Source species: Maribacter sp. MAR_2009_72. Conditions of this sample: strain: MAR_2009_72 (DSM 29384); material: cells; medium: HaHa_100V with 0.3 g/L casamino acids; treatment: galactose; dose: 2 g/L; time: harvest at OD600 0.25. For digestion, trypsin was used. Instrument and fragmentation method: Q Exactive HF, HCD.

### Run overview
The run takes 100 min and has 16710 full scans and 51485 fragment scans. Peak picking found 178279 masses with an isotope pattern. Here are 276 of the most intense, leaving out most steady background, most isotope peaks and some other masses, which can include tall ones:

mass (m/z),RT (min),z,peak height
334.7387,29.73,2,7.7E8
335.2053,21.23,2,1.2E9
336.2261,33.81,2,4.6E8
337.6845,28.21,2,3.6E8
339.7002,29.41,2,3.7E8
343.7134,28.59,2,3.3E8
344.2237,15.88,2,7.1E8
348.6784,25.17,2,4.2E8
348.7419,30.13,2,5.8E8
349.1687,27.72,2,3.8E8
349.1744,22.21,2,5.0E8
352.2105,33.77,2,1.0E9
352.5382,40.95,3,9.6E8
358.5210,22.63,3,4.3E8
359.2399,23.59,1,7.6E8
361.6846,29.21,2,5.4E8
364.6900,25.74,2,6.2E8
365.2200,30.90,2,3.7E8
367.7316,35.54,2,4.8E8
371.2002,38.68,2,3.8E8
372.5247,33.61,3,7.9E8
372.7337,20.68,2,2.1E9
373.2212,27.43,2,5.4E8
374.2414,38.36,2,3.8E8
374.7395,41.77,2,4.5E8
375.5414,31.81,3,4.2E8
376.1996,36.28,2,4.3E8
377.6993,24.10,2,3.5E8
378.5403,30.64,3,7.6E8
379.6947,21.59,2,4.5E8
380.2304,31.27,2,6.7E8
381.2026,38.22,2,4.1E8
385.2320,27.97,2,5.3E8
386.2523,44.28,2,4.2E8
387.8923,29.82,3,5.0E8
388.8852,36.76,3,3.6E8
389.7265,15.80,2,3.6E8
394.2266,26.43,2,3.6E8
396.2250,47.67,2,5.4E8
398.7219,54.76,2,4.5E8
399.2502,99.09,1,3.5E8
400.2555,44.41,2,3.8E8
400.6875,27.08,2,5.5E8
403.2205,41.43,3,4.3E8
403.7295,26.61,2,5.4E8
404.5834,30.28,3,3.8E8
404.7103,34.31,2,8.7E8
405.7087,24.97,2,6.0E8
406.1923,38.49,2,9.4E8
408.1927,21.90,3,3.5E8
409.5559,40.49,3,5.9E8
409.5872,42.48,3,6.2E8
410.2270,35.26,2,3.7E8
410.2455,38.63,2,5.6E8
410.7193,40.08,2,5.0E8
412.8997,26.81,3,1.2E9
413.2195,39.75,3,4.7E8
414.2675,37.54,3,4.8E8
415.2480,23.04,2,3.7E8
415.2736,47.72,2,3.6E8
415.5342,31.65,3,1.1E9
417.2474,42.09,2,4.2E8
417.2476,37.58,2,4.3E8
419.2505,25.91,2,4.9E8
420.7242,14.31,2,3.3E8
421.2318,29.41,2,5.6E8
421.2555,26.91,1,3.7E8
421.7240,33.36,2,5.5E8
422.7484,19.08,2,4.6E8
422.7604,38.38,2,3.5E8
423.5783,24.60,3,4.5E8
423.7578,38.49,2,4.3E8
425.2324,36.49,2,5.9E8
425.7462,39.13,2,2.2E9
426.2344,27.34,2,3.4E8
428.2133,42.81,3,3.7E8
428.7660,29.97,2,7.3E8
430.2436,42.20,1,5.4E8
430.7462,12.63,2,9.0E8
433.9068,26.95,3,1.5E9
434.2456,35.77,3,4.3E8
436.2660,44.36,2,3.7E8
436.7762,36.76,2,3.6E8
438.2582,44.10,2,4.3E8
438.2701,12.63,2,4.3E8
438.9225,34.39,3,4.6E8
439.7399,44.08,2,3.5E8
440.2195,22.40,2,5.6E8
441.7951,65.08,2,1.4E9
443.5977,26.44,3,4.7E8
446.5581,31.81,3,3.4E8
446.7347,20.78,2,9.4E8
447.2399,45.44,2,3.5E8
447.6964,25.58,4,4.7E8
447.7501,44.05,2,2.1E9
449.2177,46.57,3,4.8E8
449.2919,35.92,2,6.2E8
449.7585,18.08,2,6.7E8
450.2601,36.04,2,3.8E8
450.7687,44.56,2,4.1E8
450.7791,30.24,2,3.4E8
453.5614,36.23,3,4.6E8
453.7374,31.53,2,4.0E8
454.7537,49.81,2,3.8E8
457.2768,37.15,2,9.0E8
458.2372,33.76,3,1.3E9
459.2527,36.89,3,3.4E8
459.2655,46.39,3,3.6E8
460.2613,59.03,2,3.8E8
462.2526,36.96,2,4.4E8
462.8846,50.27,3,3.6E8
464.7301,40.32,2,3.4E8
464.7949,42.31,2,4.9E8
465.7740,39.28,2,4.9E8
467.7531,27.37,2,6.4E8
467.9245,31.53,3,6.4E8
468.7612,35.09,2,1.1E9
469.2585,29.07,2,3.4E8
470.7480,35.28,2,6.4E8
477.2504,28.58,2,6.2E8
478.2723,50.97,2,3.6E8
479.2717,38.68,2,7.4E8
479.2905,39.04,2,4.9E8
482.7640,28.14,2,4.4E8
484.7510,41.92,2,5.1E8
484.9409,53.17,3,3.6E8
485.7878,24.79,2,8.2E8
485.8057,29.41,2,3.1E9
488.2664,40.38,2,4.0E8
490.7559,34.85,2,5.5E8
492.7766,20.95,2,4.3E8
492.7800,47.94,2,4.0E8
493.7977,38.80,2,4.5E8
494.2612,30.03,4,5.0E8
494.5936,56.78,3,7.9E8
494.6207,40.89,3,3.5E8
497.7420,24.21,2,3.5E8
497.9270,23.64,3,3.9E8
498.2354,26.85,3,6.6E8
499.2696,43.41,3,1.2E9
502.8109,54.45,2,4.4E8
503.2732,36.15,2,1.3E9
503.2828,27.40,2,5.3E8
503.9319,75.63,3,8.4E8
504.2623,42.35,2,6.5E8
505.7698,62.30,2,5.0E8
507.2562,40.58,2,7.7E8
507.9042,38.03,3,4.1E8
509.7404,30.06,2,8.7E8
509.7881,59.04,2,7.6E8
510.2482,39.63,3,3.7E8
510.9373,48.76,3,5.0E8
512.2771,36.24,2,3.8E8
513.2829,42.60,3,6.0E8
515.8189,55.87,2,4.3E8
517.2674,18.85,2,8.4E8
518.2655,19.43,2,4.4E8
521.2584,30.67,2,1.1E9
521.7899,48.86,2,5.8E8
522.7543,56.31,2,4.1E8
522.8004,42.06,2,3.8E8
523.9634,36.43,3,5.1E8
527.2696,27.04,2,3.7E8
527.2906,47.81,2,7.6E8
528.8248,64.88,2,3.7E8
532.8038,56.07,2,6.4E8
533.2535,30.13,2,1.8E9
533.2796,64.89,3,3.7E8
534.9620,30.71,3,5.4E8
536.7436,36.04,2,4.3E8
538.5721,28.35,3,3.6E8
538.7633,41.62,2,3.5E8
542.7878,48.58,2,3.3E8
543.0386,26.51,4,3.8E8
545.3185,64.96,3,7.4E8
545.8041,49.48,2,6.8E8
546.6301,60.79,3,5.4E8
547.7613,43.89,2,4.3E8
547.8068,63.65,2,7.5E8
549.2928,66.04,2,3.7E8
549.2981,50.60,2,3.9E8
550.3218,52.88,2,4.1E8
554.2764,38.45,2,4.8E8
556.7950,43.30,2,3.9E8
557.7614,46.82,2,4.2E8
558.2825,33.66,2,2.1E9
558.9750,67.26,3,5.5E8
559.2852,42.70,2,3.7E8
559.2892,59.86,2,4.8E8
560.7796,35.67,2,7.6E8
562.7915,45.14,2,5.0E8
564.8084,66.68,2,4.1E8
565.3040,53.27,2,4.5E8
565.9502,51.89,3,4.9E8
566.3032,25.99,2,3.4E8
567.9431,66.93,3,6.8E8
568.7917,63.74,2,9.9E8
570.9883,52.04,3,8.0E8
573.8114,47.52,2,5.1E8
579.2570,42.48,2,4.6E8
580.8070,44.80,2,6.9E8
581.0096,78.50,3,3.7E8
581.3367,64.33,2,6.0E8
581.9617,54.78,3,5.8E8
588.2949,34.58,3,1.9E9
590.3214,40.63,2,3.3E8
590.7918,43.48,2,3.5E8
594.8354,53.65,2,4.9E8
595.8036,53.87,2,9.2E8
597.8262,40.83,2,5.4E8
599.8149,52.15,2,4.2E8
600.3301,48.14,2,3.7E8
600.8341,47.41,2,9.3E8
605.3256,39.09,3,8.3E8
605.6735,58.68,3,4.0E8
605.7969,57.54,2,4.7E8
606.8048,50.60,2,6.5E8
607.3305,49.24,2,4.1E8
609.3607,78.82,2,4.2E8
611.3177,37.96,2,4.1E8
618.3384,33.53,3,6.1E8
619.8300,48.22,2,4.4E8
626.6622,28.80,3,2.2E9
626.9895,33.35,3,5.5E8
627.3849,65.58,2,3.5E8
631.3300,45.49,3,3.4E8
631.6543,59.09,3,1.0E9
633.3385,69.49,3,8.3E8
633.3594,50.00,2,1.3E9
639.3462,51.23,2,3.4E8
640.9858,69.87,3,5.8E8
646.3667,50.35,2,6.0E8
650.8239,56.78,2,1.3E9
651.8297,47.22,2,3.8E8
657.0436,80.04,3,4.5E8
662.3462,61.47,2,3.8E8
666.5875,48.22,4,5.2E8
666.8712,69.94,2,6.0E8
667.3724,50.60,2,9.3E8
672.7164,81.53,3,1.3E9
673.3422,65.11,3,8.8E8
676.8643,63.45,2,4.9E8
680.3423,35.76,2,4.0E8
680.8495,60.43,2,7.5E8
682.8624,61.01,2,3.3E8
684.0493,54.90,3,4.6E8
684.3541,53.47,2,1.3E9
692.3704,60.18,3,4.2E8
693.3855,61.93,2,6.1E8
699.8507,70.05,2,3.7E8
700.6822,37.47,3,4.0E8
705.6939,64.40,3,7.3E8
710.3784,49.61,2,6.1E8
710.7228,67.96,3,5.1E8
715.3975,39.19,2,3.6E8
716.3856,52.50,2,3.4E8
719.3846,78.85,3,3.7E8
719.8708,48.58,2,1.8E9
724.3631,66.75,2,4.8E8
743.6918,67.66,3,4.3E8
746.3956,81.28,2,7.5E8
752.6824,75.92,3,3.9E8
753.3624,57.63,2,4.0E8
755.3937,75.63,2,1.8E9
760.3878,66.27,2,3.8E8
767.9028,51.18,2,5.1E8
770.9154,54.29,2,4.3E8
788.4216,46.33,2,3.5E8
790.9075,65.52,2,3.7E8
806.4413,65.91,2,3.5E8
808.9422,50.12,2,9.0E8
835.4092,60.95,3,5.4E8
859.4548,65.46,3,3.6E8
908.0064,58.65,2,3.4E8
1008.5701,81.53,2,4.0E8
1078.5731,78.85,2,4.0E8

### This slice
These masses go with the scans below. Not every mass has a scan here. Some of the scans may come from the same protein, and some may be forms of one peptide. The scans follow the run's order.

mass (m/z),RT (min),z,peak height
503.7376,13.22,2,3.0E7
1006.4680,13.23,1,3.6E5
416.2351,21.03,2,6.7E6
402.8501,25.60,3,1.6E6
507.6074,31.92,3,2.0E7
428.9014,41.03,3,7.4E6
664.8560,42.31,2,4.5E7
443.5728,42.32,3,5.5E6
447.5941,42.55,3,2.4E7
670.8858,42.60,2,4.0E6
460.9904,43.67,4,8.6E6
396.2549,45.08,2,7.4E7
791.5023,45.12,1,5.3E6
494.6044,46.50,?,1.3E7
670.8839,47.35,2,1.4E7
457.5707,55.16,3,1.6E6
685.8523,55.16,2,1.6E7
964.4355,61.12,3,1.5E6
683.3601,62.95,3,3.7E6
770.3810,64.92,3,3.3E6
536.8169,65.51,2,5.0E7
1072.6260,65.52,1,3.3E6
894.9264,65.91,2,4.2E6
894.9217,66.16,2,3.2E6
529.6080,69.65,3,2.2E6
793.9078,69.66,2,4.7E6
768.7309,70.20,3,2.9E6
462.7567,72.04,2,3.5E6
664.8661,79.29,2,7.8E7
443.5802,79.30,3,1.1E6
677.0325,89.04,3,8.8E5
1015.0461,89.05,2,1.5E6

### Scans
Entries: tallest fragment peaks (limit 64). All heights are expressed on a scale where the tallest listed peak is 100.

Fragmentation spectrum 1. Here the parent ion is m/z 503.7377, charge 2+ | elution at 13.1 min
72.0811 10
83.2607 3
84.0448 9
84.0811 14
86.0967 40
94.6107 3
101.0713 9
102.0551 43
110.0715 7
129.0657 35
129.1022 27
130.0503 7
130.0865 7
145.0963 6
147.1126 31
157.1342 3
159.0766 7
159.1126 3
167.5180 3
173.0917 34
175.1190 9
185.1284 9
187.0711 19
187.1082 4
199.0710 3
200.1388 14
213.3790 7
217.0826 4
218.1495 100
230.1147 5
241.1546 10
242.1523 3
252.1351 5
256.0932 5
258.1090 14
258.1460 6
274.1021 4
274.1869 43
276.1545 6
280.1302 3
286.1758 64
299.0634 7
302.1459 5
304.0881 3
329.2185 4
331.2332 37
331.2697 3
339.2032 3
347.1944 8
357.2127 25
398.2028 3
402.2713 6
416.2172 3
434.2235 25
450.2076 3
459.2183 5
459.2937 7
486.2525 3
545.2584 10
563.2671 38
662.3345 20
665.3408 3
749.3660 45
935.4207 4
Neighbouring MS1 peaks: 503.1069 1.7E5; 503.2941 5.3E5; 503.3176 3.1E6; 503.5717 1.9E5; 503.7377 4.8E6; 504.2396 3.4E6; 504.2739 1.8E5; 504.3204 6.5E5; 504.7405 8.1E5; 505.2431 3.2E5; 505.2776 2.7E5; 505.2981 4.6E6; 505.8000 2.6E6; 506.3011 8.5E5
Peak identities: 147.1126 is y1 +K, 276.1545 is y2 +E, 347.1944 is y3 +A, 434.2235 is y4 +S, 563.2671 is y5 +E, 662.3345 is y6 +V, 749.3660 is y7 +S, 129.0657 is b2 +AG, 258.1090 is b3 +E, 129.1022 is y1-H2O, 130.0865 is y1-NH3, 258.1460 is y2-H2O, 416.2172 is y4-H2O, 545.2584 is y5-H2O, 459.2183 is y9-H2O^2, 101.0713 is a2, 230.1147 is a3, 256.0932 is internal-GES-H2O, 274.1021 is internal-GES, 72.0811 is imm V, 84.0448 is imm E-H2O, 84.0811 is imm K-NH3, 102.0551 is imm E
Shortlist:
  AGESVESAEK (0.99)

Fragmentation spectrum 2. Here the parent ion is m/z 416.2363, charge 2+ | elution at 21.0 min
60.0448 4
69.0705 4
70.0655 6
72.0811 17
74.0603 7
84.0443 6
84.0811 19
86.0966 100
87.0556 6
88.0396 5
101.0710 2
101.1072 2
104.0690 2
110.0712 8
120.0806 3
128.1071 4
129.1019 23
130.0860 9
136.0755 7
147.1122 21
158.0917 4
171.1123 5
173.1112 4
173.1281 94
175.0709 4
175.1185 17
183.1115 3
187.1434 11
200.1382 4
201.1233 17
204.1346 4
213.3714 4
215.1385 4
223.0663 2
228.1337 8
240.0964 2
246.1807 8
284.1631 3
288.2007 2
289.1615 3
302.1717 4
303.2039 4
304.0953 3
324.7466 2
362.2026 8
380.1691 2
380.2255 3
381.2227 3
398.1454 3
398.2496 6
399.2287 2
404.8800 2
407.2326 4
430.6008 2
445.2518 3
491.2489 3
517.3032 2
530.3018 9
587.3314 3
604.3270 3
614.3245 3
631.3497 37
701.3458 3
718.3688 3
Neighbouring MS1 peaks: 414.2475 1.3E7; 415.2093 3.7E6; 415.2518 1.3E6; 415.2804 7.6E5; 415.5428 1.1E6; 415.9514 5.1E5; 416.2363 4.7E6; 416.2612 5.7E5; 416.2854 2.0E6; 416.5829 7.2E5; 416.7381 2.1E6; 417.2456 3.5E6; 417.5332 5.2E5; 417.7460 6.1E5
Peak identities: 175.1185 is y1 +R, 289.1615 is y2 +N, 530.3018 is y4 +LQ, 631.3497 is y5 +T, 201.1233 is b2 +SI, 302.1717 is b3 +T, 158.0917 is y1-NH3, 614.3245 is y5-NH3, 183.1115 is b2-H2O, 284.1631 is b3-H2O, 60.0448 is a1, 173.1281 is a2, 407.2326 is precursor-H2O^2, 187.1434 is internal-IT-CO, 215.1385 is internal-IT, 74.0603 is imm T, 84.0443 is imm Q-NH3, 86.0966 is imm L/I, 87.0556 is imm N, 101.0710 is imm Q
Shortlist:
  SITLQNR (0.40)

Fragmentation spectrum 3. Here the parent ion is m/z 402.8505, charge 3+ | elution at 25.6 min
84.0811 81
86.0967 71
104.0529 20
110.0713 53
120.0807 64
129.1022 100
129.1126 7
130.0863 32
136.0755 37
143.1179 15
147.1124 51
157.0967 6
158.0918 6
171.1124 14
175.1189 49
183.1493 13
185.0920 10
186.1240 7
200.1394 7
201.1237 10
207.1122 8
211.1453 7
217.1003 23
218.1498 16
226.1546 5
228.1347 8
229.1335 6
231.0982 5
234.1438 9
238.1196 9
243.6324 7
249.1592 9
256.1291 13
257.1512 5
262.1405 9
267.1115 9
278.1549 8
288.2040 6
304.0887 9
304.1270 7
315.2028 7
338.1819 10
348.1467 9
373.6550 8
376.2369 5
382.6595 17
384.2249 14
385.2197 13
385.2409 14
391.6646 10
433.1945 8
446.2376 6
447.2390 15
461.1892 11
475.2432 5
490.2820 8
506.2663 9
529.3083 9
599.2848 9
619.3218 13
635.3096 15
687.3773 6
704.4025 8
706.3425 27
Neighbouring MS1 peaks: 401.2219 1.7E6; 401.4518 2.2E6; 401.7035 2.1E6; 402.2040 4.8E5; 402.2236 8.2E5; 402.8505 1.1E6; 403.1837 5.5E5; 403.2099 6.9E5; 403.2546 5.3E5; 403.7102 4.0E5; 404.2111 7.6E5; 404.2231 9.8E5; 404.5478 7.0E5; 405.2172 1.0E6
Peak identities: 147.1124 is y1 +K, 278.1549 is y2 +M, 599.2848 is y5 +SSF, 267.1115 is b2 +HE, 461.1892 is b4 +GH, 231.0982 is b4^2, 348.1467 is b6^2 +FS, 391.6646 is b7^2 +S, 129.1022 is y1-H2O, 130.0863 is y1-NH3, 382.6595 is b7-H2O^2, 433.1945 is a4, 84.0811 is imm K-NH3, 104.0529 is imm M, 110.0713 is imm H, 120.0807 is imm F
Shortlist:
  HEGHFSSFMK (0.99)

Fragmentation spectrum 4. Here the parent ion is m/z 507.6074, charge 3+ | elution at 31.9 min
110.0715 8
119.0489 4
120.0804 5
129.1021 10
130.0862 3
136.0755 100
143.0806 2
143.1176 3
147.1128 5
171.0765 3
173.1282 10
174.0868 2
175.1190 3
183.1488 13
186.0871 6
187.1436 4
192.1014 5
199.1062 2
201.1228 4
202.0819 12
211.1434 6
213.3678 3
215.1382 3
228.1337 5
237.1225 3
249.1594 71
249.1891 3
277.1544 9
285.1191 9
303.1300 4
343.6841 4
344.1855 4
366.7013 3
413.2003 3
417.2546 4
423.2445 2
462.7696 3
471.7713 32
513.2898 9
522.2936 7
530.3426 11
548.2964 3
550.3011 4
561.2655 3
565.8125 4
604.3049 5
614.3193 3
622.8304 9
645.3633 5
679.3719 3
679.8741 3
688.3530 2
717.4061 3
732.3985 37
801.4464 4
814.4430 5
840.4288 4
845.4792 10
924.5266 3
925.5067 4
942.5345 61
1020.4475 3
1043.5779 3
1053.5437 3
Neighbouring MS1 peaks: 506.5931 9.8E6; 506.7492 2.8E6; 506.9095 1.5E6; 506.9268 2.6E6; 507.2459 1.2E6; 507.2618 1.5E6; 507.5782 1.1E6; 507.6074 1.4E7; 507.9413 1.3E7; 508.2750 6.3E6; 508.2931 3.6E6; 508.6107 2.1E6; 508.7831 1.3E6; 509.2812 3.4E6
Peak identities: 147.1128 is y1 +K, 417.2546 is y3 +NR, 530.3426 is y4 +I, 645.3633 is y5 +D, 732.3985 is y6 +S, 366.7013 is y6^2, 845.4792 is y7 +I, 423.2445 is y7^2, 942.5345 is y8 +P, 471.7713 is y8^2, 1043.5779 is y9 +T, 522.2936 is y9^2, 565.8125 is y10^2 +S, 622.8304 is y11^2 +N, 679.3719 is y12^2 +I, 277.1544 is b2 +YI, 129.1021 is y1-H2O, 130.0862 is y1-NH3, 924.5266 is y8-H2O, 925.5067 is y8-NH3, 462.7696 is y8-H2O^2, 513.2898 is y9-H2O^2, 614.3193 is y11-NH3^2, 561.2655 is b5-H2O, 249.1594 is a2, 173.1282 is internal-IS-CO, 174.0868 is internal-NS-CO, 183.1488 is internal-PI-CO, 199.1062 is internal-TP, 201.1228 is internal-IS, 202.0819 is internal-NS, 211.1434 is internal-PI, 228.1337 is internal-IN, 285.1191 is internal-NST-H2O, 303.1300 is internal-NST, 413.2003 is internal-PISD, 136.0755 is imm Y, 679.8741 is y12^2 13C
Shortlist:
  YINSTPISDINRK (0.99)

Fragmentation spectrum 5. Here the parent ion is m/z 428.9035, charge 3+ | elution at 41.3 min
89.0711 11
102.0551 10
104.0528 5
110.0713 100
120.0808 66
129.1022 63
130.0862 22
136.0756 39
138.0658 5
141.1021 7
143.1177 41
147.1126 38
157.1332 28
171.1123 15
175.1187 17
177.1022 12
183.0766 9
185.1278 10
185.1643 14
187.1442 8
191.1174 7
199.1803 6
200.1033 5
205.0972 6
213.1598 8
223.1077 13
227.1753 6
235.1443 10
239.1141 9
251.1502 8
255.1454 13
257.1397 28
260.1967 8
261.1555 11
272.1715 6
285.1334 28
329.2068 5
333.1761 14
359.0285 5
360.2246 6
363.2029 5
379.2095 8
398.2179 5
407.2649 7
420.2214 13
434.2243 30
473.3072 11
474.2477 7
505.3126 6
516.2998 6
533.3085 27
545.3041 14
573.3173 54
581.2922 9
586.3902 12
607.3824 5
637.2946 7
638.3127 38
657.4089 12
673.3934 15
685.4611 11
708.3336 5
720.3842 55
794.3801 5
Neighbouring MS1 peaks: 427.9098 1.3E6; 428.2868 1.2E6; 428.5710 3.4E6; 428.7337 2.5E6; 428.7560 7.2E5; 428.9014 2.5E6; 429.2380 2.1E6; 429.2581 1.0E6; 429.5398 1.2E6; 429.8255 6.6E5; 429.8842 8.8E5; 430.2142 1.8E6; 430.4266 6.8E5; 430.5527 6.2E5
Peak identities: 147.1126 is y1 +K, 333.1761 is y3 +GE, 434.2243 is y4 +T, 581.2922 is y5 +F, 638.3127 is y6 +G, 363.2029 is b3 +KYA, 533.3085 is b5 +IG, 129.1022 is y1-H2O, 130.0862 is y1-NH3, 505.3126 is a5, 102.0551 is imm E, 120.0808 is imm F, 136.0756 is imm Y
Shortlist:
  KYAIGLGFTGEK selected as M+1 (0.99)

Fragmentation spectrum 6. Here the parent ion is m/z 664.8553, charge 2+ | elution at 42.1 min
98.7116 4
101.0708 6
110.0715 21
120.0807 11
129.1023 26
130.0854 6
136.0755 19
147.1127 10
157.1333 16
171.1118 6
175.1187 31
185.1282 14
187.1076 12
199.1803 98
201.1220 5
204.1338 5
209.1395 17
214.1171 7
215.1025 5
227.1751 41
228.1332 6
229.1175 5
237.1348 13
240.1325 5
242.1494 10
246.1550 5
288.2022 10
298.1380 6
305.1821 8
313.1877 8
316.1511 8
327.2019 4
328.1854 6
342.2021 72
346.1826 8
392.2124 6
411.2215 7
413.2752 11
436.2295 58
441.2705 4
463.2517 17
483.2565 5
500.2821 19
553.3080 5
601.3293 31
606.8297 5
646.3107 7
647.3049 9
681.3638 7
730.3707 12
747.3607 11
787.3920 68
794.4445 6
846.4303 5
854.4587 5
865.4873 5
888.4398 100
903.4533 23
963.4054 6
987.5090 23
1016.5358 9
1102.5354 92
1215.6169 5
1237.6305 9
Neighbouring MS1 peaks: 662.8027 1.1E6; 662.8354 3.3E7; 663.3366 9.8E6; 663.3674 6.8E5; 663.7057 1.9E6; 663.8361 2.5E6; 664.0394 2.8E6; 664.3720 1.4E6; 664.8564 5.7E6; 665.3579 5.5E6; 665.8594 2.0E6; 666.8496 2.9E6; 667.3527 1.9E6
Peak identities: 175.1187 is y1 +R, 500.2821 is y4 +PVE, 601.3293 is y5 +T, 730.3707 is y6 +E, 787.3920 is y7 +G, 888.4398 is y8 +T, 987.5090 is y9 +V, 1102.5354 is y10 +D, 1215.6169 is y11 +I, 227.1751 is b2 +II, 342.2021 is b3 +D, 441.2705 is b4 +V, 483.2565 is y4-NH3, 199.1803 is a2, 413.2752 is a4, 187.1076 is internal-DV-CO, 201.1220 is internal-VT, 215.1025 is internal-DV, 229.1175 is internal-ID, 298.1380 is internal-DVT-H2O, 316.1511 is internal-DVT, 328.1854 is internal-IDV
Shortlist:
  IIDVTGETPVER (0.99)

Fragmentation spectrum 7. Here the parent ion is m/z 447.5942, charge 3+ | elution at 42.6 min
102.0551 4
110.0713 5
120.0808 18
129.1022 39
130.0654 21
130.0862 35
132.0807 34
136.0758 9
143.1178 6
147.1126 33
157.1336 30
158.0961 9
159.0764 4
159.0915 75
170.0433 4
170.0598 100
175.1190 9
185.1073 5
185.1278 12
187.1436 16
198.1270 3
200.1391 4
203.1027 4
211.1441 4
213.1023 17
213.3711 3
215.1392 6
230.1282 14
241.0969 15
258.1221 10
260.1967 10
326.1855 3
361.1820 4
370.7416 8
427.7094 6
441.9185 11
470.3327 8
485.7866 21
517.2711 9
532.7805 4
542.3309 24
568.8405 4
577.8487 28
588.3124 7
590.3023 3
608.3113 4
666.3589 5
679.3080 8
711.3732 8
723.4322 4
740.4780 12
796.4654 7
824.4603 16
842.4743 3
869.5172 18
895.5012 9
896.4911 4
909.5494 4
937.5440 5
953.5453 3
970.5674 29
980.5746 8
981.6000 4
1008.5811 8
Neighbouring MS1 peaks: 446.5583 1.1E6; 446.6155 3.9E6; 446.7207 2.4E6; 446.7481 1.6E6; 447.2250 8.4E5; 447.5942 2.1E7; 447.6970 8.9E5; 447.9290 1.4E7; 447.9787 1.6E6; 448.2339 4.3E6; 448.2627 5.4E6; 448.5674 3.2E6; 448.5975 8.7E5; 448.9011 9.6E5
Peak identities: 147.1126 is y1 +K, 260.1967 is y2 +I, 187.1436 is y3^2 +L, 470.3327 is y4 +P, 740.4780 is y6 +NR, 370.7416 is y6^2, 869.5172 is y7 +E, 970.5674 is y8 +T, 485.7866 is y8^2, 542.3309 is y9^2 +L, 577.8487 is y10^2 +A, 258.1221 is b2 +WA, 129.1022 is y1-H2O, 130.0862 is y1-NH3, 953.5453 is y8-NH3, 568.8405 is y10-H2O^2, 427.7094 is b7-NH3^2, 532.7805 is b9-NH3^2, 230.1282 is a2, 441.9185 is precursor-NH3^3, 157.1336 is internal-AL-CO, 185.1278 is internal-AL, 211.1441 is internal-PL, 215.1392 is internal-LT, 102.0551 is imm E, 159.0915 is imm W
Shortlist:
  WALTENRPLIK (0.99)

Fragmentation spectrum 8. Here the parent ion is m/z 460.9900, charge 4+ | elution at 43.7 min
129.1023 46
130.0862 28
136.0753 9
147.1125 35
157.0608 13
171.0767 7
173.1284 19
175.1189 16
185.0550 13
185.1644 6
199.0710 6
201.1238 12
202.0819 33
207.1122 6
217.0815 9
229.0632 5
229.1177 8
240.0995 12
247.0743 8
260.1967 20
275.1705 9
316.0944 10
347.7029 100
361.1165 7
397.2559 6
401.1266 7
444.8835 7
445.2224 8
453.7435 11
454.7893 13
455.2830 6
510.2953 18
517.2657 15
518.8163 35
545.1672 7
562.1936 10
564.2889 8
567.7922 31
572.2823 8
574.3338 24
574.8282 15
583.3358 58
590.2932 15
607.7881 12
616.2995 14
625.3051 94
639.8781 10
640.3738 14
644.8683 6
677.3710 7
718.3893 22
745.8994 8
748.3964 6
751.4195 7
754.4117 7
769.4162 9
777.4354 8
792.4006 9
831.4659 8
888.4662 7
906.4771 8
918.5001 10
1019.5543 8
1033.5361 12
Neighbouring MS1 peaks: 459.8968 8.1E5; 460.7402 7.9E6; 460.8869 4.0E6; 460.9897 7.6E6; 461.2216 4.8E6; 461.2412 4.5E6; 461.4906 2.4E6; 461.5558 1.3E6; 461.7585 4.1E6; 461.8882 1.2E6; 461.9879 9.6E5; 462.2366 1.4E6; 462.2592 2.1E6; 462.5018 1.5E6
Peak identities: 147.1125 is y1 +K, 260.1967 is y2 +L, 397.2559 is y3 +H, 454.7893 is y7^2, 518.8163 is y8^2 +Q, 583.3358 is y9^2 +E, 639.8781 is y10^2 +L, 754.4117 is y12^2 +DN, 202.0819 is b2 +SN, 562.1936 is b5 +MDN, 129.1023 is y1-H2O, 130.0862 is y1-NH3, 574.3338 is y9-H2O^2, 574.8282 is y9-NH3^2, 745.8994 is y12-NH3^2, 185.0550 is b2-NH3, 316.0944 is b3-NH3, 545.1672 is b5-NH3, 361.1165 is internal-NMD, 640.3738 is y10^2 13C
Shortlist:
  SNMDNLEQIRLEHLK selected as M+1 (0.99)

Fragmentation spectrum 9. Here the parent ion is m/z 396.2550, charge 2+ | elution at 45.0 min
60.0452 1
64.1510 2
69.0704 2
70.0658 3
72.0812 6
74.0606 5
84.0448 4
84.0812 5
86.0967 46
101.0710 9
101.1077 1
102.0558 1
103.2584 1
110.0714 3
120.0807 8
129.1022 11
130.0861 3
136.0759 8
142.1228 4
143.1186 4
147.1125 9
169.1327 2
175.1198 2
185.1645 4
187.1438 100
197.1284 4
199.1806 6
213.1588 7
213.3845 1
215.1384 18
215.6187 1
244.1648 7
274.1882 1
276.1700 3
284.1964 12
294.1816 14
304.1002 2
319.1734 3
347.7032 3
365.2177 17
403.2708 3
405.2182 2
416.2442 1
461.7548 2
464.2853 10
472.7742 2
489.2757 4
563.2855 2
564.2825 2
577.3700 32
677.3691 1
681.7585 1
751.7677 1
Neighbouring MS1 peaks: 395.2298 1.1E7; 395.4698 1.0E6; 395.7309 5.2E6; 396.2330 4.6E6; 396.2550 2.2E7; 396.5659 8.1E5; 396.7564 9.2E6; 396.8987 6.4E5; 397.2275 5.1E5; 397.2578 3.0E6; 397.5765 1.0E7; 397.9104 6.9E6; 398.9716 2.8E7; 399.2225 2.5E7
Peak identities: 147.1125 is y1 +K, 294.1816 is y2 +F, 365.2177 is y3 +A, 464.2853 is y4 +V, 577.3700 is y5 +L, 215.1384 is b2 +TI, 129.1022 is y1-H2O, 130.0861 is y1-NH3, 276.1700 is y2-H2O, 197.1284 is b2-H2O, 74.0606 is a1, 187.1438 is a2, 185.1645 is internal-LV-CO, 213.1588 is internal-LV, 284.1964 is internal-LVA, 72.0812 is imm V, 84.0812 is imm K-NH3, 86.0967 is imm L/I, 101.1077 is imm K, 120.0807 is imm F
Shortlist:
  TILVAFK (0.99)

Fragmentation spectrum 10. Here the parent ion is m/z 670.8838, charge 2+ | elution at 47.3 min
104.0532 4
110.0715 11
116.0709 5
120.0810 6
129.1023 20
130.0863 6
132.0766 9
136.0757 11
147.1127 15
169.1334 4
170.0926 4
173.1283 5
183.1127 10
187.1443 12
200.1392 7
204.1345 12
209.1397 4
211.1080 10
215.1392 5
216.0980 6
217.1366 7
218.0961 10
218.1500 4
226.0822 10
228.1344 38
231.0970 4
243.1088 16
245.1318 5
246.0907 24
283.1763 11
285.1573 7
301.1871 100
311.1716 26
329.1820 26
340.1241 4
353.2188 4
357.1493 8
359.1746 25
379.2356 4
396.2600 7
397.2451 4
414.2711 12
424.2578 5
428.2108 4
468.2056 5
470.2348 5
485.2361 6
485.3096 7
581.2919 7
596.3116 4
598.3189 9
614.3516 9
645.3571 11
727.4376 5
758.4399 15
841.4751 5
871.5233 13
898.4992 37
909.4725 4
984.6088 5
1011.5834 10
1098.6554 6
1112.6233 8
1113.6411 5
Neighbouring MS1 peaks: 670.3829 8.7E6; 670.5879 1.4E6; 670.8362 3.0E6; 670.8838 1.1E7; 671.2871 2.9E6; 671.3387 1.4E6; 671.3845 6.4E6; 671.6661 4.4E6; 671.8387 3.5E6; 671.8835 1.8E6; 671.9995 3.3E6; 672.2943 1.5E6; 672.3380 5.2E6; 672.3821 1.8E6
Peak identities: 147.1127 is y1 +K, 218.1500 is y2 +A, 645.3571 is y6, 758.4399 is y7 +L, 871.5233 is y8 +L, 984.6088 is y9 +L, 1098.6554 is y10 +N, 243.1088 is b2 +NQ, 357.1493 is b3 +N, 470.2348 is b4 +L, 129.1023 is y1-H2O, 130.0863 is y1-NH3, 200.1392 is y2-H2O, 226.0822 is b2-NH3, 340.1241 is b3-NH3
Shortlist:
  NQNLLLAENIAK (0.98)

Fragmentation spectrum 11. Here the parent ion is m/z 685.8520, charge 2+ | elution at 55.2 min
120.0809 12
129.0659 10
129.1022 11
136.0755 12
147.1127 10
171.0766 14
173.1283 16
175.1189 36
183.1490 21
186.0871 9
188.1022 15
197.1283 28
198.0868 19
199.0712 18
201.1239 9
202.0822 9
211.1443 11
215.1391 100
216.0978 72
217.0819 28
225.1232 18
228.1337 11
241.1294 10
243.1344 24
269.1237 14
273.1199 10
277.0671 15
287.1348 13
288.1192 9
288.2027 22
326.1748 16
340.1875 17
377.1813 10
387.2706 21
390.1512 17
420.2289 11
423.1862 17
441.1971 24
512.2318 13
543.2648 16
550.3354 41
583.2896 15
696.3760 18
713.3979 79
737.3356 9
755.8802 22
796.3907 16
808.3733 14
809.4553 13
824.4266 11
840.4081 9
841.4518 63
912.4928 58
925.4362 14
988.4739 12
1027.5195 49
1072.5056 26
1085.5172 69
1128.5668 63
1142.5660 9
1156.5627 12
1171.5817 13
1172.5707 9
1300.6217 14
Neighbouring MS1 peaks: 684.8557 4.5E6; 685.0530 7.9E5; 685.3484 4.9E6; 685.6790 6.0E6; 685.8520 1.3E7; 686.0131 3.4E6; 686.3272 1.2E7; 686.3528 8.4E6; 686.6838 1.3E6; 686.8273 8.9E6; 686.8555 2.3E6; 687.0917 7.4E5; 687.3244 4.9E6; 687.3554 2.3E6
Peak identities: 175.1189 is y1 +R, 288.2027 is y2 +L, 387.2706 is y3 +V, 550.3354 is y4 +Y, 713.3979 is y5 +Y, 841.4518 is y6 +Q, 912.4928 is y7 +A, 1027.5195 is y8 +D, 1128.5668 is y9 +T, 243.1344 is b2 +EL, 696.3760 is y5-NH3, 824.4266 is y6-NH3, 225.1232 is b2-H2O, 326.1748 is b3-H2O, 441.1971 is b4-H2O, 512.2318 is b5-H2O, 215.1391 is a2, 199.0712 is internal-TD-H2O, 217.0819 is internal-TD, 288.1192 is internal-TDA, 136.0755 is imm Y
Shortlist:
  ELTDAQYYVLR (0.99)
Likely also present: LSNAASPIEVFEYESNKR, charge 3, m/z 685.34; its peaks: 201.1239 is b2, 796.3907 is y6, 925.4362 is y7, 1072.5056 is y8, 1300.6217 is y10

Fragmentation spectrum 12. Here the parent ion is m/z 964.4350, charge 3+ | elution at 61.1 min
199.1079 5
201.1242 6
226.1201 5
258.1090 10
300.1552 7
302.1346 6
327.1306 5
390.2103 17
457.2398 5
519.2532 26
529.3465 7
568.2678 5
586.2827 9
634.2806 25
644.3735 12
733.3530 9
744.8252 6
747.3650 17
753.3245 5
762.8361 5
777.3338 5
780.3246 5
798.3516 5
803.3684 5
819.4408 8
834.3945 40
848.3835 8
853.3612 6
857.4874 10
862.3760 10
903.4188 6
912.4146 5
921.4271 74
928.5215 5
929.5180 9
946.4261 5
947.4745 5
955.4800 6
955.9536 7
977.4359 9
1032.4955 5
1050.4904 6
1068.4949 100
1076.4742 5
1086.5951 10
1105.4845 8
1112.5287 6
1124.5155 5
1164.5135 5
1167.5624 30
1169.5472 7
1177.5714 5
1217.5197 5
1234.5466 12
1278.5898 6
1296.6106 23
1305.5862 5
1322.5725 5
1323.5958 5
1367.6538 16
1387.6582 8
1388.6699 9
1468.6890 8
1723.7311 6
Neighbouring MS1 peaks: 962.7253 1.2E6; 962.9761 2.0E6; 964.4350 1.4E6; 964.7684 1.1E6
Peak identities: 390.2103 is y4, 519.2532 is y5 +E, 634.2806 is y6 +D, 747.3650 is y7 +L, 834.3945 is y8 +S, 921.4271 is y9 +S, 1068.4949 is y10 +F, 1167.5624 is y11 +V, 1296.6106 is y12 +E, 1367.6538 is y13 +A, 1468.6890 is y14 +T, 1217.5197 is y22^2, 457.2398 is b4, 586.2827 is b5 +E, 733.3530 is b6 +F, 848.3835 is b7 +D, 977.4359 is b8 +E, 1105.4845 is b9 +Q, 1723.7311 is b15, 862.3760 is b15^2, 903.4188 is y9-H2O, 1050.4904 is y10-H2O, 1278.5898 is y12-H2O, 568.2678 is b5-H2O, 753.3245 is b13-H2O^2, 853.3612 is b15-H2O^2, 201.1242 is internal-SL, 258.1090 is internal-QE, 300.1552 is internal-AEV, 302.1346 is internal-TAE
Shortlist:
  AEKQEFDEQESTTAEVFSSLDEGASR selected as M+1 (0.99)

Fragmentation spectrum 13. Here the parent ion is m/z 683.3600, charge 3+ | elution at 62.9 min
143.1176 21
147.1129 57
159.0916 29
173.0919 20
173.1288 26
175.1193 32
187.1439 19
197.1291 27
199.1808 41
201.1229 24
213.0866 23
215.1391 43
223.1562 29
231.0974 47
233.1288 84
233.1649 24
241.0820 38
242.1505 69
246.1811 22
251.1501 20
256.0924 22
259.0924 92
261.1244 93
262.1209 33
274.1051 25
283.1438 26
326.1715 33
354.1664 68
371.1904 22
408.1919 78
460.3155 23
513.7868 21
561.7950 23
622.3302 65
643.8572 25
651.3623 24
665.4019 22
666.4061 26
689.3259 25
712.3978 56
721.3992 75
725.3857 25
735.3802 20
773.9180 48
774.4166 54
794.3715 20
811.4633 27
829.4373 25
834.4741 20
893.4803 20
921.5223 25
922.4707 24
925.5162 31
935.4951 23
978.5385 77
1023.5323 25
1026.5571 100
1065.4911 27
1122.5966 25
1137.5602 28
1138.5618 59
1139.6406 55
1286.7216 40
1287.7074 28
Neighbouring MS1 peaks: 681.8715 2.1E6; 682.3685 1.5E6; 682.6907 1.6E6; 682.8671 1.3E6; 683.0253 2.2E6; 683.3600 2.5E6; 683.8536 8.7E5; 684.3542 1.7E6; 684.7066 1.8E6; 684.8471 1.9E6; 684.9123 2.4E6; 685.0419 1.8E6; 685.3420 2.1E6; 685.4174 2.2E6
Peak identities: 147.1129 is y1 +K, 246.1811 is y2 +V, 460.3155 is y4 +LT, 712.3978 is y6 +HD, 811.4633 is y7 +V, 925.5162 is y8 +N, 1026.5571 is y9 +T, 513.7868 is y9^2, 1139.6406 is y10 +I, 1286.7216 is y11 +F, 643.8572 is y11^2, 725.3857 is y12^2 +Y, 773.9180 is y13^2 +P, 259.0924 is b2 +EE, 829.4373 is y14-NH3^2, 241.0820 is b2-H2O, 354.1664 is b3-H2O, 231.0974 is a2, 1023.5323 is precursor^2, 371.1904 is internal-ELQ, 408.1919 is internal-PYF, 774.4166 is y13^2 13C
Shortlist:
  EELQPYFITNVHDLTVK selected as M+2 (0.99)

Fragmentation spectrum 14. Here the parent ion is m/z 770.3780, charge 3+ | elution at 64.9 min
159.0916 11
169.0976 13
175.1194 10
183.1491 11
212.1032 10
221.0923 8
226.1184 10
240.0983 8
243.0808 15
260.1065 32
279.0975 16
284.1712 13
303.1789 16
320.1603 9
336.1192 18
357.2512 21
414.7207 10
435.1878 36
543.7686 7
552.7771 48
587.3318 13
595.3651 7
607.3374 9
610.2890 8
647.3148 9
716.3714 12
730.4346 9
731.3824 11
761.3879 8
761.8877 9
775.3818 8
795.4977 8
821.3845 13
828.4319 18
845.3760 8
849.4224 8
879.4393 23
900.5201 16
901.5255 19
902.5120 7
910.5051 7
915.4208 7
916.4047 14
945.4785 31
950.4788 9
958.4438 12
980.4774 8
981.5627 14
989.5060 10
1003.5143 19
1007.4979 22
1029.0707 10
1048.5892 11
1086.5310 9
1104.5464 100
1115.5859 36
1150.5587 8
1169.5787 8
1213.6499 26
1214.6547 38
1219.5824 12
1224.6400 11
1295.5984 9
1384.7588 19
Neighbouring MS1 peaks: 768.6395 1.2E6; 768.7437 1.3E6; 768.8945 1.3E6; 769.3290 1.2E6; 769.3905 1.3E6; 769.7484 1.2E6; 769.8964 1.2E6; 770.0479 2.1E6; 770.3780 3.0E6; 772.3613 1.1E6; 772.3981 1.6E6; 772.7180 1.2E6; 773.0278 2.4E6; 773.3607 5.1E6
Peak identities: 647.3148 is y5, 945.4785 is y8 +GLQ, 1115.5859 is y10 +GI, 1214.6547 is y11 +V, 1384.7588 is y13 +GL, 243.0808 is b2-H2O
Shortlist:
  MEYEDASVGLVGIGLQHDFTK (0.90)

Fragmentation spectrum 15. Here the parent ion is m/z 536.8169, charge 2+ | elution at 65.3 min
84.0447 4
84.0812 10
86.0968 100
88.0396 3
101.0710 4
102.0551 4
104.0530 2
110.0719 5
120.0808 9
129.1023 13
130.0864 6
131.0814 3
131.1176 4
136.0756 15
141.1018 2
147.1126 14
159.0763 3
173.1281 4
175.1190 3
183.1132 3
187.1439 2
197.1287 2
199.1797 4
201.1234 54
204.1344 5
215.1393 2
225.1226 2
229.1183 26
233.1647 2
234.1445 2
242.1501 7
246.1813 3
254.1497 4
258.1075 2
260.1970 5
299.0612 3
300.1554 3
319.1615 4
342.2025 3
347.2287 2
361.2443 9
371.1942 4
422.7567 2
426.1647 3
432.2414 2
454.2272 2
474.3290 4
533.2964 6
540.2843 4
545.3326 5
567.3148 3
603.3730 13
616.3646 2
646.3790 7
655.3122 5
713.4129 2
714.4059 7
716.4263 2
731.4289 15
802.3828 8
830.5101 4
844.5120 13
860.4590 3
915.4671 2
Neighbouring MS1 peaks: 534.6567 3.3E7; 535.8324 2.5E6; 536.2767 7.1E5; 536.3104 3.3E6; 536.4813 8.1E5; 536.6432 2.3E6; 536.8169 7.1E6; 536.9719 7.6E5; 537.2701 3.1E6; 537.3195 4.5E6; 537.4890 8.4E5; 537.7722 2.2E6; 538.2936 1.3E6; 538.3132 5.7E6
Peak identities: 147.1126 is y1 +K, 260.1970 is y2 +I, 361.2443 is y3 +T, 474.3290 is y4 +I, 603.3730 is y5 +E, 731.4289 is y6 +Q, 844.5120 is y7 +L, 422.7567 is y7^2, 229.1183 is b2 +DL, 342.2025 is b3 +L, 129.1023 is y1-H2O, 130.0864 is y1-NH3, 713.4129 is y6-H2O, 714.4059 is y6-NH3, 88.0396 is a1, 201.1234 is a2, 187.1439 is internal-IT-CO, 197.1287 is internal-IT-H2O, 215.1393 is internal-IT, 242.1501 is internal-LQ, 258.1075 is internal-QE, 371.1942 is internal-LQE, 84.0447 is imm E-H2O, 84.0812 is imm K-NH3, 86.0968 is imm L/I, 101.0710 is imm Q, 102.0551 is imm E
Shortlist:
  DLLQEITIK (0.99)

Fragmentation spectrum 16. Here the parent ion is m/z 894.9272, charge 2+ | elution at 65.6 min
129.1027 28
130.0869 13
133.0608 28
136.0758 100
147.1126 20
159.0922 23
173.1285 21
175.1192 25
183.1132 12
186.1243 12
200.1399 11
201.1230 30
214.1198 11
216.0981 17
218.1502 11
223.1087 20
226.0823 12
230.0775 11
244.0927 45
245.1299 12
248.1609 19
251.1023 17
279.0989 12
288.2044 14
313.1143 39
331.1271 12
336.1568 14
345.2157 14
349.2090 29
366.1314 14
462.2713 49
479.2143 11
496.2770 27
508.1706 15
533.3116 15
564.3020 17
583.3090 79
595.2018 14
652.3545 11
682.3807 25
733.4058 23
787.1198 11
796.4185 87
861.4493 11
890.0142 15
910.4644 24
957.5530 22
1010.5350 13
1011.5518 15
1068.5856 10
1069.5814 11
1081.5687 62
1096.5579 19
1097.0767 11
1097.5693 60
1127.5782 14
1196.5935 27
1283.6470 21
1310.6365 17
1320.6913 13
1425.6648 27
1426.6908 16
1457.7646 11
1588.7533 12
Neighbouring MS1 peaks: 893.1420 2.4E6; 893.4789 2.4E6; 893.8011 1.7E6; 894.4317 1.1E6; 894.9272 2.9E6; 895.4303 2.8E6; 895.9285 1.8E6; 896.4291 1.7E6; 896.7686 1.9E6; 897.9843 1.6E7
Peak identities: 147.1126 is y1 +K, 248.1609 is y2 +T, 349.2090 is y3 +T, 496.2770 is y4 +F, 583.3090 is y5 +S, 682.3807 is y6 +V, 796.4185 is y7 +N, 1081.5687 is y9 +WV, 1196.5935 is y10 +D, 1310.6365 is y11 +N, 1425.6648 is y12 +D, 201.1230 is b2 +IS, 479.2143 is b4 +YD, 129.1027 is y1-H2O, 130.0869 is y1-NH3, 183.1132 is b2-H2O, 173.1285 is a2, 186.1243 is internal-VN-CO, 214.1198 is internal-VN, 223.1087 is internal-SY-CO, 230.0775 is internal-DN, 251.1023 is internal-SY, 279.0989 is internal-YD, 336.1568 is internal-SFT, 366.1314 is internal-SYD, 508.1706 is internal-YDND, 136.0758 is imm Y, 159.0922 is imm W
Shortlist:
  ISYDNDWVNVSFTTK (0.99)

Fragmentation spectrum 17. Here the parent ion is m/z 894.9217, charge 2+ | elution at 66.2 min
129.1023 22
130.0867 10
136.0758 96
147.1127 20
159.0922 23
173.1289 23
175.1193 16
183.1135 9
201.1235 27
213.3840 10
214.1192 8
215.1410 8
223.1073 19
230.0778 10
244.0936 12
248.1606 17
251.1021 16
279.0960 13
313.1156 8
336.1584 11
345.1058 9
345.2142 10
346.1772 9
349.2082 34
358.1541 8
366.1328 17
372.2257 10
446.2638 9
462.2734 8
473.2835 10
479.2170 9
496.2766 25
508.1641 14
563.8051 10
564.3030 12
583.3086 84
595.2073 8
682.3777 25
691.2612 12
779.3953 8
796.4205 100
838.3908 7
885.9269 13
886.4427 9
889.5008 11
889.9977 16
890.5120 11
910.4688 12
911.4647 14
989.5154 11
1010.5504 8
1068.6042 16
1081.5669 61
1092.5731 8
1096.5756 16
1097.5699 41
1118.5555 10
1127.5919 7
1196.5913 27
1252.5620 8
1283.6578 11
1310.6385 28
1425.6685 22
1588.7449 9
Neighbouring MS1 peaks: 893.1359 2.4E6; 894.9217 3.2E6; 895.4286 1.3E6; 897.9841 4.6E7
Same precursor as scan 16. The peaks in common include that scan's y4, y5, y6, y7, y9, y10, y11 and y12.
Peak identities: 147.1127 is y1 +K, 248.1606 is y2 +T, 349.2082 is y3 +T, 496.2766 is y4 +F, 583.3086 is y5 +S, 682.3777 is y6 +V, 796.4205 is y7 +N, 1081.5669 is y9 +WV, 1196.5913 is y10 +D, 1310.6385 is y11 +N, 1425.6685 is y12 +D, 838.3908 is y14^2 +SY, 201.1235 is b2 +IS, 479.2170 is b4 +YD, 129.1023 is y1-H2O, 130.0867 is y1-NH3, 779.3953 is y7-NH3, 183.1135 is b2-H2O, 346.1772 is b3-H2O, 691.2612 is b6-NH3, 173.1289 is a2, 885.9269 is precursor-H2O^2, 214.1192 is internal-VN, 223.1073 is internal-SY-CO, 230.0778 is internal-DN, 251.1021 is internal-SY, 279.0960 is internal-YD, 336.1584 is internal-SFT, 345.1058 is internal-DND, 366.1328 is internal-SYD, 508.1641 is internal-YDND, 136.0758 is imm Y, 159.0922 is imm W
Shortlist:
  ISYDNDWVNVSFTTK (0.99)

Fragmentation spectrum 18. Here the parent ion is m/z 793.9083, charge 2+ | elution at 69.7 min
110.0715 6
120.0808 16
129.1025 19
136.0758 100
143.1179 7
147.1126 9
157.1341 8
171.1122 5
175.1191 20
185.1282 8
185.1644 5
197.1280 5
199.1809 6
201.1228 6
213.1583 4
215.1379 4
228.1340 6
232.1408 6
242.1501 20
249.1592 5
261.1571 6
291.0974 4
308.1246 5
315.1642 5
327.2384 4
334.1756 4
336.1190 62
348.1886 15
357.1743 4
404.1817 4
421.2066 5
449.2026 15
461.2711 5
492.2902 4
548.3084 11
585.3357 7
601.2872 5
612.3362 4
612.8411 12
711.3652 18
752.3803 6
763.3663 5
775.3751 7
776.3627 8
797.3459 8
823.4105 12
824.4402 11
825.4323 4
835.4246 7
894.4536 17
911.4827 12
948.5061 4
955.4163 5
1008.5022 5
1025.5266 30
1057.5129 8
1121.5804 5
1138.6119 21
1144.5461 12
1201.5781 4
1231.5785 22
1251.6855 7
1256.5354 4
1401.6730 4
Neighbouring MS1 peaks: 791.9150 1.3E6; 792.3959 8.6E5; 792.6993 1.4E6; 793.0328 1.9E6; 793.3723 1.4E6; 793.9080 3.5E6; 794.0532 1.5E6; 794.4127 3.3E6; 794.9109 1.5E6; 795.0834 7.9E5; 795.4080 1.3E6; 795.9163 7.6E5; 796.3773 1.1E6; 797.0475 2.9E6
Peak identities: 147.1126 is y1 +K, 261.1571 is y2 +N, 348.1886 is y3 +S, 461.2711 is y4 +I, 548.3084 is y5 +S, 711.3652 is y6 +Y, 824.4402 is y7 +I, 911.4827 is y8 +S, 1025.5266 is y9 +N, 1138.6119 is y10 +L, 1251.6855 is y11 +L, 336.1190 is b3 +DGY, 449.2026 is b4 +L, 763.3663 is b7 +LNS, 129.1025 is y1-H2O, 894.4536 is y8-NH3, 1008.5022 is y9-NH3, 1121.5804 is y10-NH3, 308.1246 is a3, 421.2066 is a4, 201.1228 is internal-SI, 228.1340 is internal-LN, 315.1642 is internal-LNS, 334.1756 is internal-GYL, 136.0758 is imm Y
Shortlist:
  DGYLLNSIYSISNK (0.99)
Likely also present: ALGLSSYAAMEAFVR, charge 2, m/z 793.40; its peaks: 175.1191 is y1, 185.1282 is b2, 242.1501 is b3, 492.2902 is y4, 752.3803 is y6, 823.4105 is y7, 1057.5129 is y9, 1144.5461 is y10, 1231.5785 is y11

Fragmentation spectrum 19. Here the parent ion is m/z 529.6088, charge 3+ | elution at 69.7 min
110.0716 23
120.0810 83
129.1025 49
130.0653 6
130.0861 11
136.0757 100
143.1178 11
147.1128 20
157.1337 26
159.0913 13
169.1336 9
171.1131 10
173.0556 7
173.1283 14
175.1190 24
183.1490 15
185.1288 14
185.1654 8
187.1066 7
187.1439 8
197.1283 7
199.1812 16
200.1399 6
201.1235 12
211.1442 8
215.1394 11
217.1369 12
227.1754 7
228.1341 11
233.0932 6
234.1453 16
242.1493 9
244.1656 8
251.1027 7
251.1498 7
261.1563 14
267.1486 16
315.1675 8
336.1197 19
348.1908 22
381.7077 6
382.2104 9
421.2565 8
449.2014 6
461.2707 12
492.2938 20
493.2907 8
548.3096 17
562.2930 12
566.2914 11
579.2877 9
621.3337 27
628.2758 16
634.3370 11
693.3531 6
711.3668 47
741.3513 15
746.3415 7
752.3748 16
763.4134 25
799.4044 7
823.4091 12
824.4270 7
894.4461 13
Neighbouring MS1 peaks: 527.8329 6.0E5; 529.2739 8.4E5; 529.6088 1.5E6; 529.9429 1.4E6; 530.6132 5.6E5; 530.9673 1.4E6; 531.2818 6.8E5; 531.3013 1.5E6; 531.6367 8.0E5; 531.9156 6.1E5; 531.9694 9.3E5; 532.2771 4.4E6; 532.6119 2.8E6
Same neutral mass as scan 18, in a different charge state and at about the same time. Recurring here: that scan's b3, b4, y1, y2, y3, y4, y5 and y6.
Peak identities: 147.1128 is y1 +K, 261.1563 is y2 +N, 348.1908 is y3 +S, 461.2707 is y4 +I, 548.3096 is y5 +S, 711.3668 is y6 +Y, 173.0556 is b2 +DG, 336.1197 is b3 +Y, 449.2014 is b4 +L, 562.2930 is b5 +L, 129.1025 is y1-H2O, 130.0861 is y1-NH3, 693.3531 is y6-H2O, 894.4461 is y8-NH3, 746.3415 is b7-NH3, 315.1675 is internal-LNS, 136.0757 is imm Y
Shortlist:
  DGYLLNSIYSISNK (0.99)

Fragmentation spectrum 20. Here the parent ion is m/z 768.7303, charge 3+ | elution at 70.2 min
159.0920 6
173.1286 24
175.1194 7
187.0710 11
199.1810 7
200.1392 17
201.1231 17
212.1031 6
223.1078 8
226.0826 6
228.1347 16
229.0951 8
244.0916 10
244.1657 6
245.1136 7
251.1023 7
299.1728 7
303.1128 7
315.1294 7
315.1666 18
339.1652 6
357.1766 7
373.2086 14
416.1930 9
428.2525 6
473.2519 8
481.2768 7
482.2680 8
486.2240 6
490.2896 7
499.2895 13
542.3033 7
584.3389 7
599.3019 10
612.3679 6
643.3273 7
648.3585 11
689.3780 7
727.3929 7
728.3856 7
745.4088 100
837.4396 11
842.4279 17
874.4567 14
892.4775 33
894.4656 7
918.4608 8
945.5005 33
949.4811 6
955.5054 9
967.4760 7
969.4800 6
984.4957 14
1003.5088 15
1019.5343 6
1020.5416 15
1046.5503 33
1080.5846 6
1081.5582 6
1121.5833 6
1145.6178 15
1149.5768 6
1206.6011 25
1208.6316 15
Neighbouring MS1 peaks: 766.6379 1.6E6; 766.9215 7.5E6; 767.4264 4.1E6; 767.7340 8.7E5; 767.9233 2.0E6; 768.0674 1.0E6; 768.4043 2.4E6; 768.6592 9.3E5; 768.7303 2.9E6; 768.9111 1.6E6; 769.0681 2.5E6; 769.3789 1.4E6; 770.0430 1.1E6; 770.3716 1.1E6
Peak identities: 490.2896 is y4, 648.3585 is y6 +GT, 745.4088 is y7 +P, 373.2086 is y7^2, 892.4775 is y8 +F, 1020.5416 is y9 +Q, 1149.5768 is y10 +E, 1206.6011 is y11 +G, 201.1231 is b2 +SL, 315.1666 is b3 +N, 428.2525 is b4 +L, 499.2895 is b5 +A, 612.3679 is b6 +I, 984.4957 is b9 +ENE, 727.3929 is y7-H2O, 728.3856 is y7-NH3, 874.4567 is y8-H2O, 1003.5088 is y9-NH3, 481.2768 is b5-H2O, 482.2680 is b5-NH3, 837.4396 is b8-H2O, 967.4760 is b9-NH3, 173.1286 is a2, 187.0710 is internal-GE, 200.1392 is internal-LN-CO, 226.0826 is internal-EN-H2O, 228.1347 is internal-LN, 244.0916 is internal-EN, 299.1728 is internal-NLA, 315.1294 is internal-GEQ, 339.1652 is internal-IEN-H2O, 357.1766 is internal-IEN, 599.3019 is internal-PGTTLE
Shortlist:
  SLNLAIENEIGEQFPGTTLEK selected as M+1 (0.99)

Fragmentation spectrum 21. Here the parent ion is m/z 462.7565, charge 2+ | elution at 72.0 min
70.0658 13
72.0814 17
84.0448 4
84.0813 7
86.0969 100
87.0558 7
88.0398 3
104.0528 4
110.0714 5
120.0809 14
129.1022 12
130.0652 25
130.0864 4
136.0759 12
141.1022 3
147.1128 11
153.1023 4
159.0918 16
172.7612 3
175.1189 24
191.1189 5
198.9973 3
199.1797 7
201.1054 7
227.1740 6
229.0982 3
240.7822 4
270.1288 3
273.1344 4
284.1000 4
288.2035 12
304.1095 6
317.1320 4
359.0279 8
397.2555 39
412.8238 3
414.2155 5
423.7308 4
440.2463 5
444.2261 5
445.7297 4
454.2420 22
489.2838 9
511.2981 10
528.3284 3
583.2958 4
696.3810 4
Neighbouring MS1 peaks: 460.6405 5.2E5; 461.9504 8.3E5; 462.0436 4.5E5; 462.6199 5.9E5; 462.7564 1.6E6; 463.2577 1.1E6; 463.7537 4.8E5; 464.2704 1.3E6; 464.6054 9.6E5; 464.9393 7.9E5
Peak identities: -
Shortlist: no confident match

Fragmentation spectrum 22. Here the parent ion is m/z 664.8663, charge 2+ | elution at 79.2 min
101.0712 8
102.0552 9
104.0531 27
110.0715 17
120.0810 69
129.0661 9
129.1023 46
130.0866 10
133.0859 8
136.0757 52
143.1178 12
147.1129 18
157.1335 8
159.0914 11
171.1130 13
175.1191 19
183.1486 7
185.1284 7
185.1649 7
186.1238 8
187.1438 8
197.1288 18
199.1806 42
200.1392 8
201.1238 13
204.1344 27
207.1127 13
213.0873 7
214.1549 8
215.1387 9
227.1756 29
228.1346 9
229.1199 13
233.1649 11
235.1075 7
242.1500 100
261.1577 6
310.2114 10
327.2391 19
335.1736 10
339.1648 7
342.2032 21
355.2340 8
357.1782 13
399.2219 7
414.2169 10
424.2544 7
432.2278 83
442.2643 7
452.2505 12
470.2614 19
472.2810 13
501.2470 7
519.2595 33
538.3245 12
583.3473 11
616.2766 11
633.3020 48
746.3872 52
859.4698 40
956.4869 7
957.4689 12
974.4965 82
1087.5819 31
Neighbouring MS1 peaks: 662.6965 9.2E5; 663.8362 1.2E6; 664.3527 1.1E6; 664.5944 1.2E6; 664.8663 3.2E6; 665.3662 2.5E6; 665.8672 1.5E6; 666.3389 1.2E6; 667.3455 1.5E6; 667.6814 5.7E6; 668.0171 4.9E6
Peak identities: 147.1129 is y1 +K, 204.1344 is y2 +G, 335.1736 is y3 +M, 432.2278 is y4 +P, 519.2595 is y5 +S, 633.3020 is y6 +N, 746.3872 is y7 +L, 859.4698 is y8 +L, 974.4965 is y9 +D, 1087.5819 is y10 +L, 129.0661 is b2 +AG, 242.1500 is b3 +L, 355.2340 is b4 +L, 470.2614 is b5 +D, 583.3473 is b6 +L, 129.1023 is y1-H2O, 130.0866 is y1-NH3, 186.1238 is y2-H2O, 414.2169 is y4-H2O, 501.2470 is y5-H2O, 616.2766 is y6-NH3, 956.4869 is y9-H2O, 957.4689 is y9-NH3, 452.2505 is b5-H2O, 101.0712 is a2, 214.1549 is a3, 327.2391 is a4, 442.2643 is a5, 143.1178 is internal-GL-CO, 171.1130 is internal-GL, 199.1806 is internal-LL-CO, 200.1392 is internal-LN-CO, 201.1238 is internal-LD-CO, 227.1756 is internal-LL, 228.1346 is internal-LN, 229.1199 is internal-LD, 342.2032 is internal-LLD, 399.2219 is internal-GLLD, 104.0531 is imm M
Shortlist:
  AGLLDLLNSPMGK (0.99)

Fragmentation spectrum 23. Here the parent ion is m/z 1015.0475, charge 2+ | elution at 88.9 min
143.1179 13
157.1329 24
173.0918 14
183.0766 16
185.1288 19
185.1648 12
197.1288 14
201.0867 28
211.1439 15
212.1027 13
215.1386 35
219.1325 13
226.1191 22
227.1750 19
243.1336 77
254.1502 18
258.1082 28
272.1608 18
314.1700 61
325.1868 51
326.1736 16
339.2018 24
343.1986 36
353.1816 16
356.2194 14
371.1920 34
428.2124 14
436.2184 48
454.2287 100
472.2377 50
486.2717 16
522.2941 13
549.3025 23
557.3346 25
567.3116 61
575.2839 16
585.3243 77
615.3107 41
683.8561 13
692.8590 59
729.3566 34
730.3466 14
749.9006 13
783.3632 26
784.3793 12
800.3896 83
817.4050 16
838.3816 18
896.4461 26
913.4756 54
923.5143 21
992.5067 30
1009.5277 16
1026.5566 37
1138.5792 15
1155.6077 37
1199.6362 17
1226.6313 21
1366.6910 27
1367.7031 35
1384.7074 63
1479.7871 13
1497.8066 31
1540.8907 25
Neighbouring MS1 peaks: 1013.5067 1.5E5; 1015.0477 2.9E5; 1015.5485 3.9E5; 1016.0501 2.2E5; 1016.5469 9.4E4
Peak identities: 219.1325 is y2 +LS, 201.0867 is b2 +EA, 258.1082 is b3 +G, 371.1920 is b4 +I, 472.2377 is b5 +T, 585.3243 is b6 +L, 923.5143 is b9 +PQL, 1199.6362 is b11 +FE, 1384.7074 is b13 +NA, 1497.8066 is b14 +I, 272.1608 is y3-H2O, 183.0766 is b2-H2O, 353.1816 is b4-H2O, 454.2287 is b5-H2O, 567.3116 is b6-H2O, 1366.6910 is b13-H2O, 1367.7031 is b13-NH3, 1479.7871 is b14-H2O, 173.0918 is a2, 343.1986 is a4, 314.1700 is internal-IEA, 339.2018 is internal-LPQ, 356.2194 is internal-IIE, 428.2124 is internal-ENAI, 486.2717 is internal-PQLF, 615.3107 is internal-PQLFE, 729.3566 is internal-PQLFEN
Shortlist:
  EAGITLPQLFENAIIEALS (0.99)

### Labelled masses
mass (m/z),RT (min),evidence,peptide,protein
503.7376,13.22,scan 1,AGESVESAEK,-
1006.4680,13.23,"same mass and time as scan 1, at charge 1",AGESVESAEK,-
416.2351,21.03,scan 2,SITLQNR (only a guess),-
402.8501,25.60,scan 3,HEGHFSSFMK,-
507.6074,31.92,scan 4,YINSTPISDINRK,-
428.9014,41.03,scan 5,KYAIGLGFTGEK selected as M+1,-
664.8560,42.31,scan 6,IIDVTGETPVER,-
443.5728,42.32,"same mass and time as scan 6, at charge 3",IIDVTGETPVER,-
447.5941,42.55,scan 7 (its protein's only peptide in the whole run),WALTENRPLIK,DinB superfamily protein (A0A1H4PAV5) (rests on one peptide)
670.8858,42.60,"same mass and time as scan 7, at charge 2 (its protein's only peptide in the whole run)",WALTENRPLIK,DinB superfamily protein (A0A1H4PAV5) (rests on one peptide)
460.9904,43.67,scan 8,SNMDNLEQIRLEHLK selected as M+1,-
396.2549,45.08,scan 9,TILVAFK,-
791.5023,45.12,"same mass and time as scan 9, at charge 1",TILVAFK,-
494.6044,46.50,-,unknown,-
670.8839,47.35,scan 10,NQNLLLAENIAK,-
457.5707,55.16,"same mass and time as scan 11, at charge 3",ELTDAQYYVLR,-
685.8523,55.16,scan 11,ELTDAQYYVLR,-
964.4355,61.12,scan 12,AEKQEFDEQESTTAEVFSSLDEGASR selected as M+1,-
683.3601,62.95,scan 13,EELQPYFITNVHDLTVK selected as M+2,-
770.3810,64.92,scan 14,MEYEDASVGLVGIGLQHDFTK,-
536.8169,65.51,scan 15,DLLQEITIK,-
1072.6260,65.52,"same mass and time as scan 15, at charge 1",DLLQEITIK,-
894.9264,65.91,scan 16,ISYDNDWVNVSFTTK,-
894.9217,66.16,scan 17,ISYDNDWVNVSFTTK,-
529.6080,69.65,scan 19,DGYLLNSIYSISNK,-
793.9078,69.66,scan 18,DGYLLNSIYSISNK,-
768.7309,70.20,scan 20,SLNLAIENEIGEQFPGTTLEK selected as M+1,-
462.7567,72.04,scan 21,unknown,-
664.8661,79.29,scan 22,AGLLDLLNSPMGK,-
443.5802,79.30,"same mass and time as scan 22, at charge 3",AGLLDLLNSPMGK,-
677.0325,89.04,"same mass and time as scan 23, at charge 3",EAGITLPQLFENAIIEALS,-
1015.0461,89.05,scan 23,EAGITLPQLFENAIIEALS,-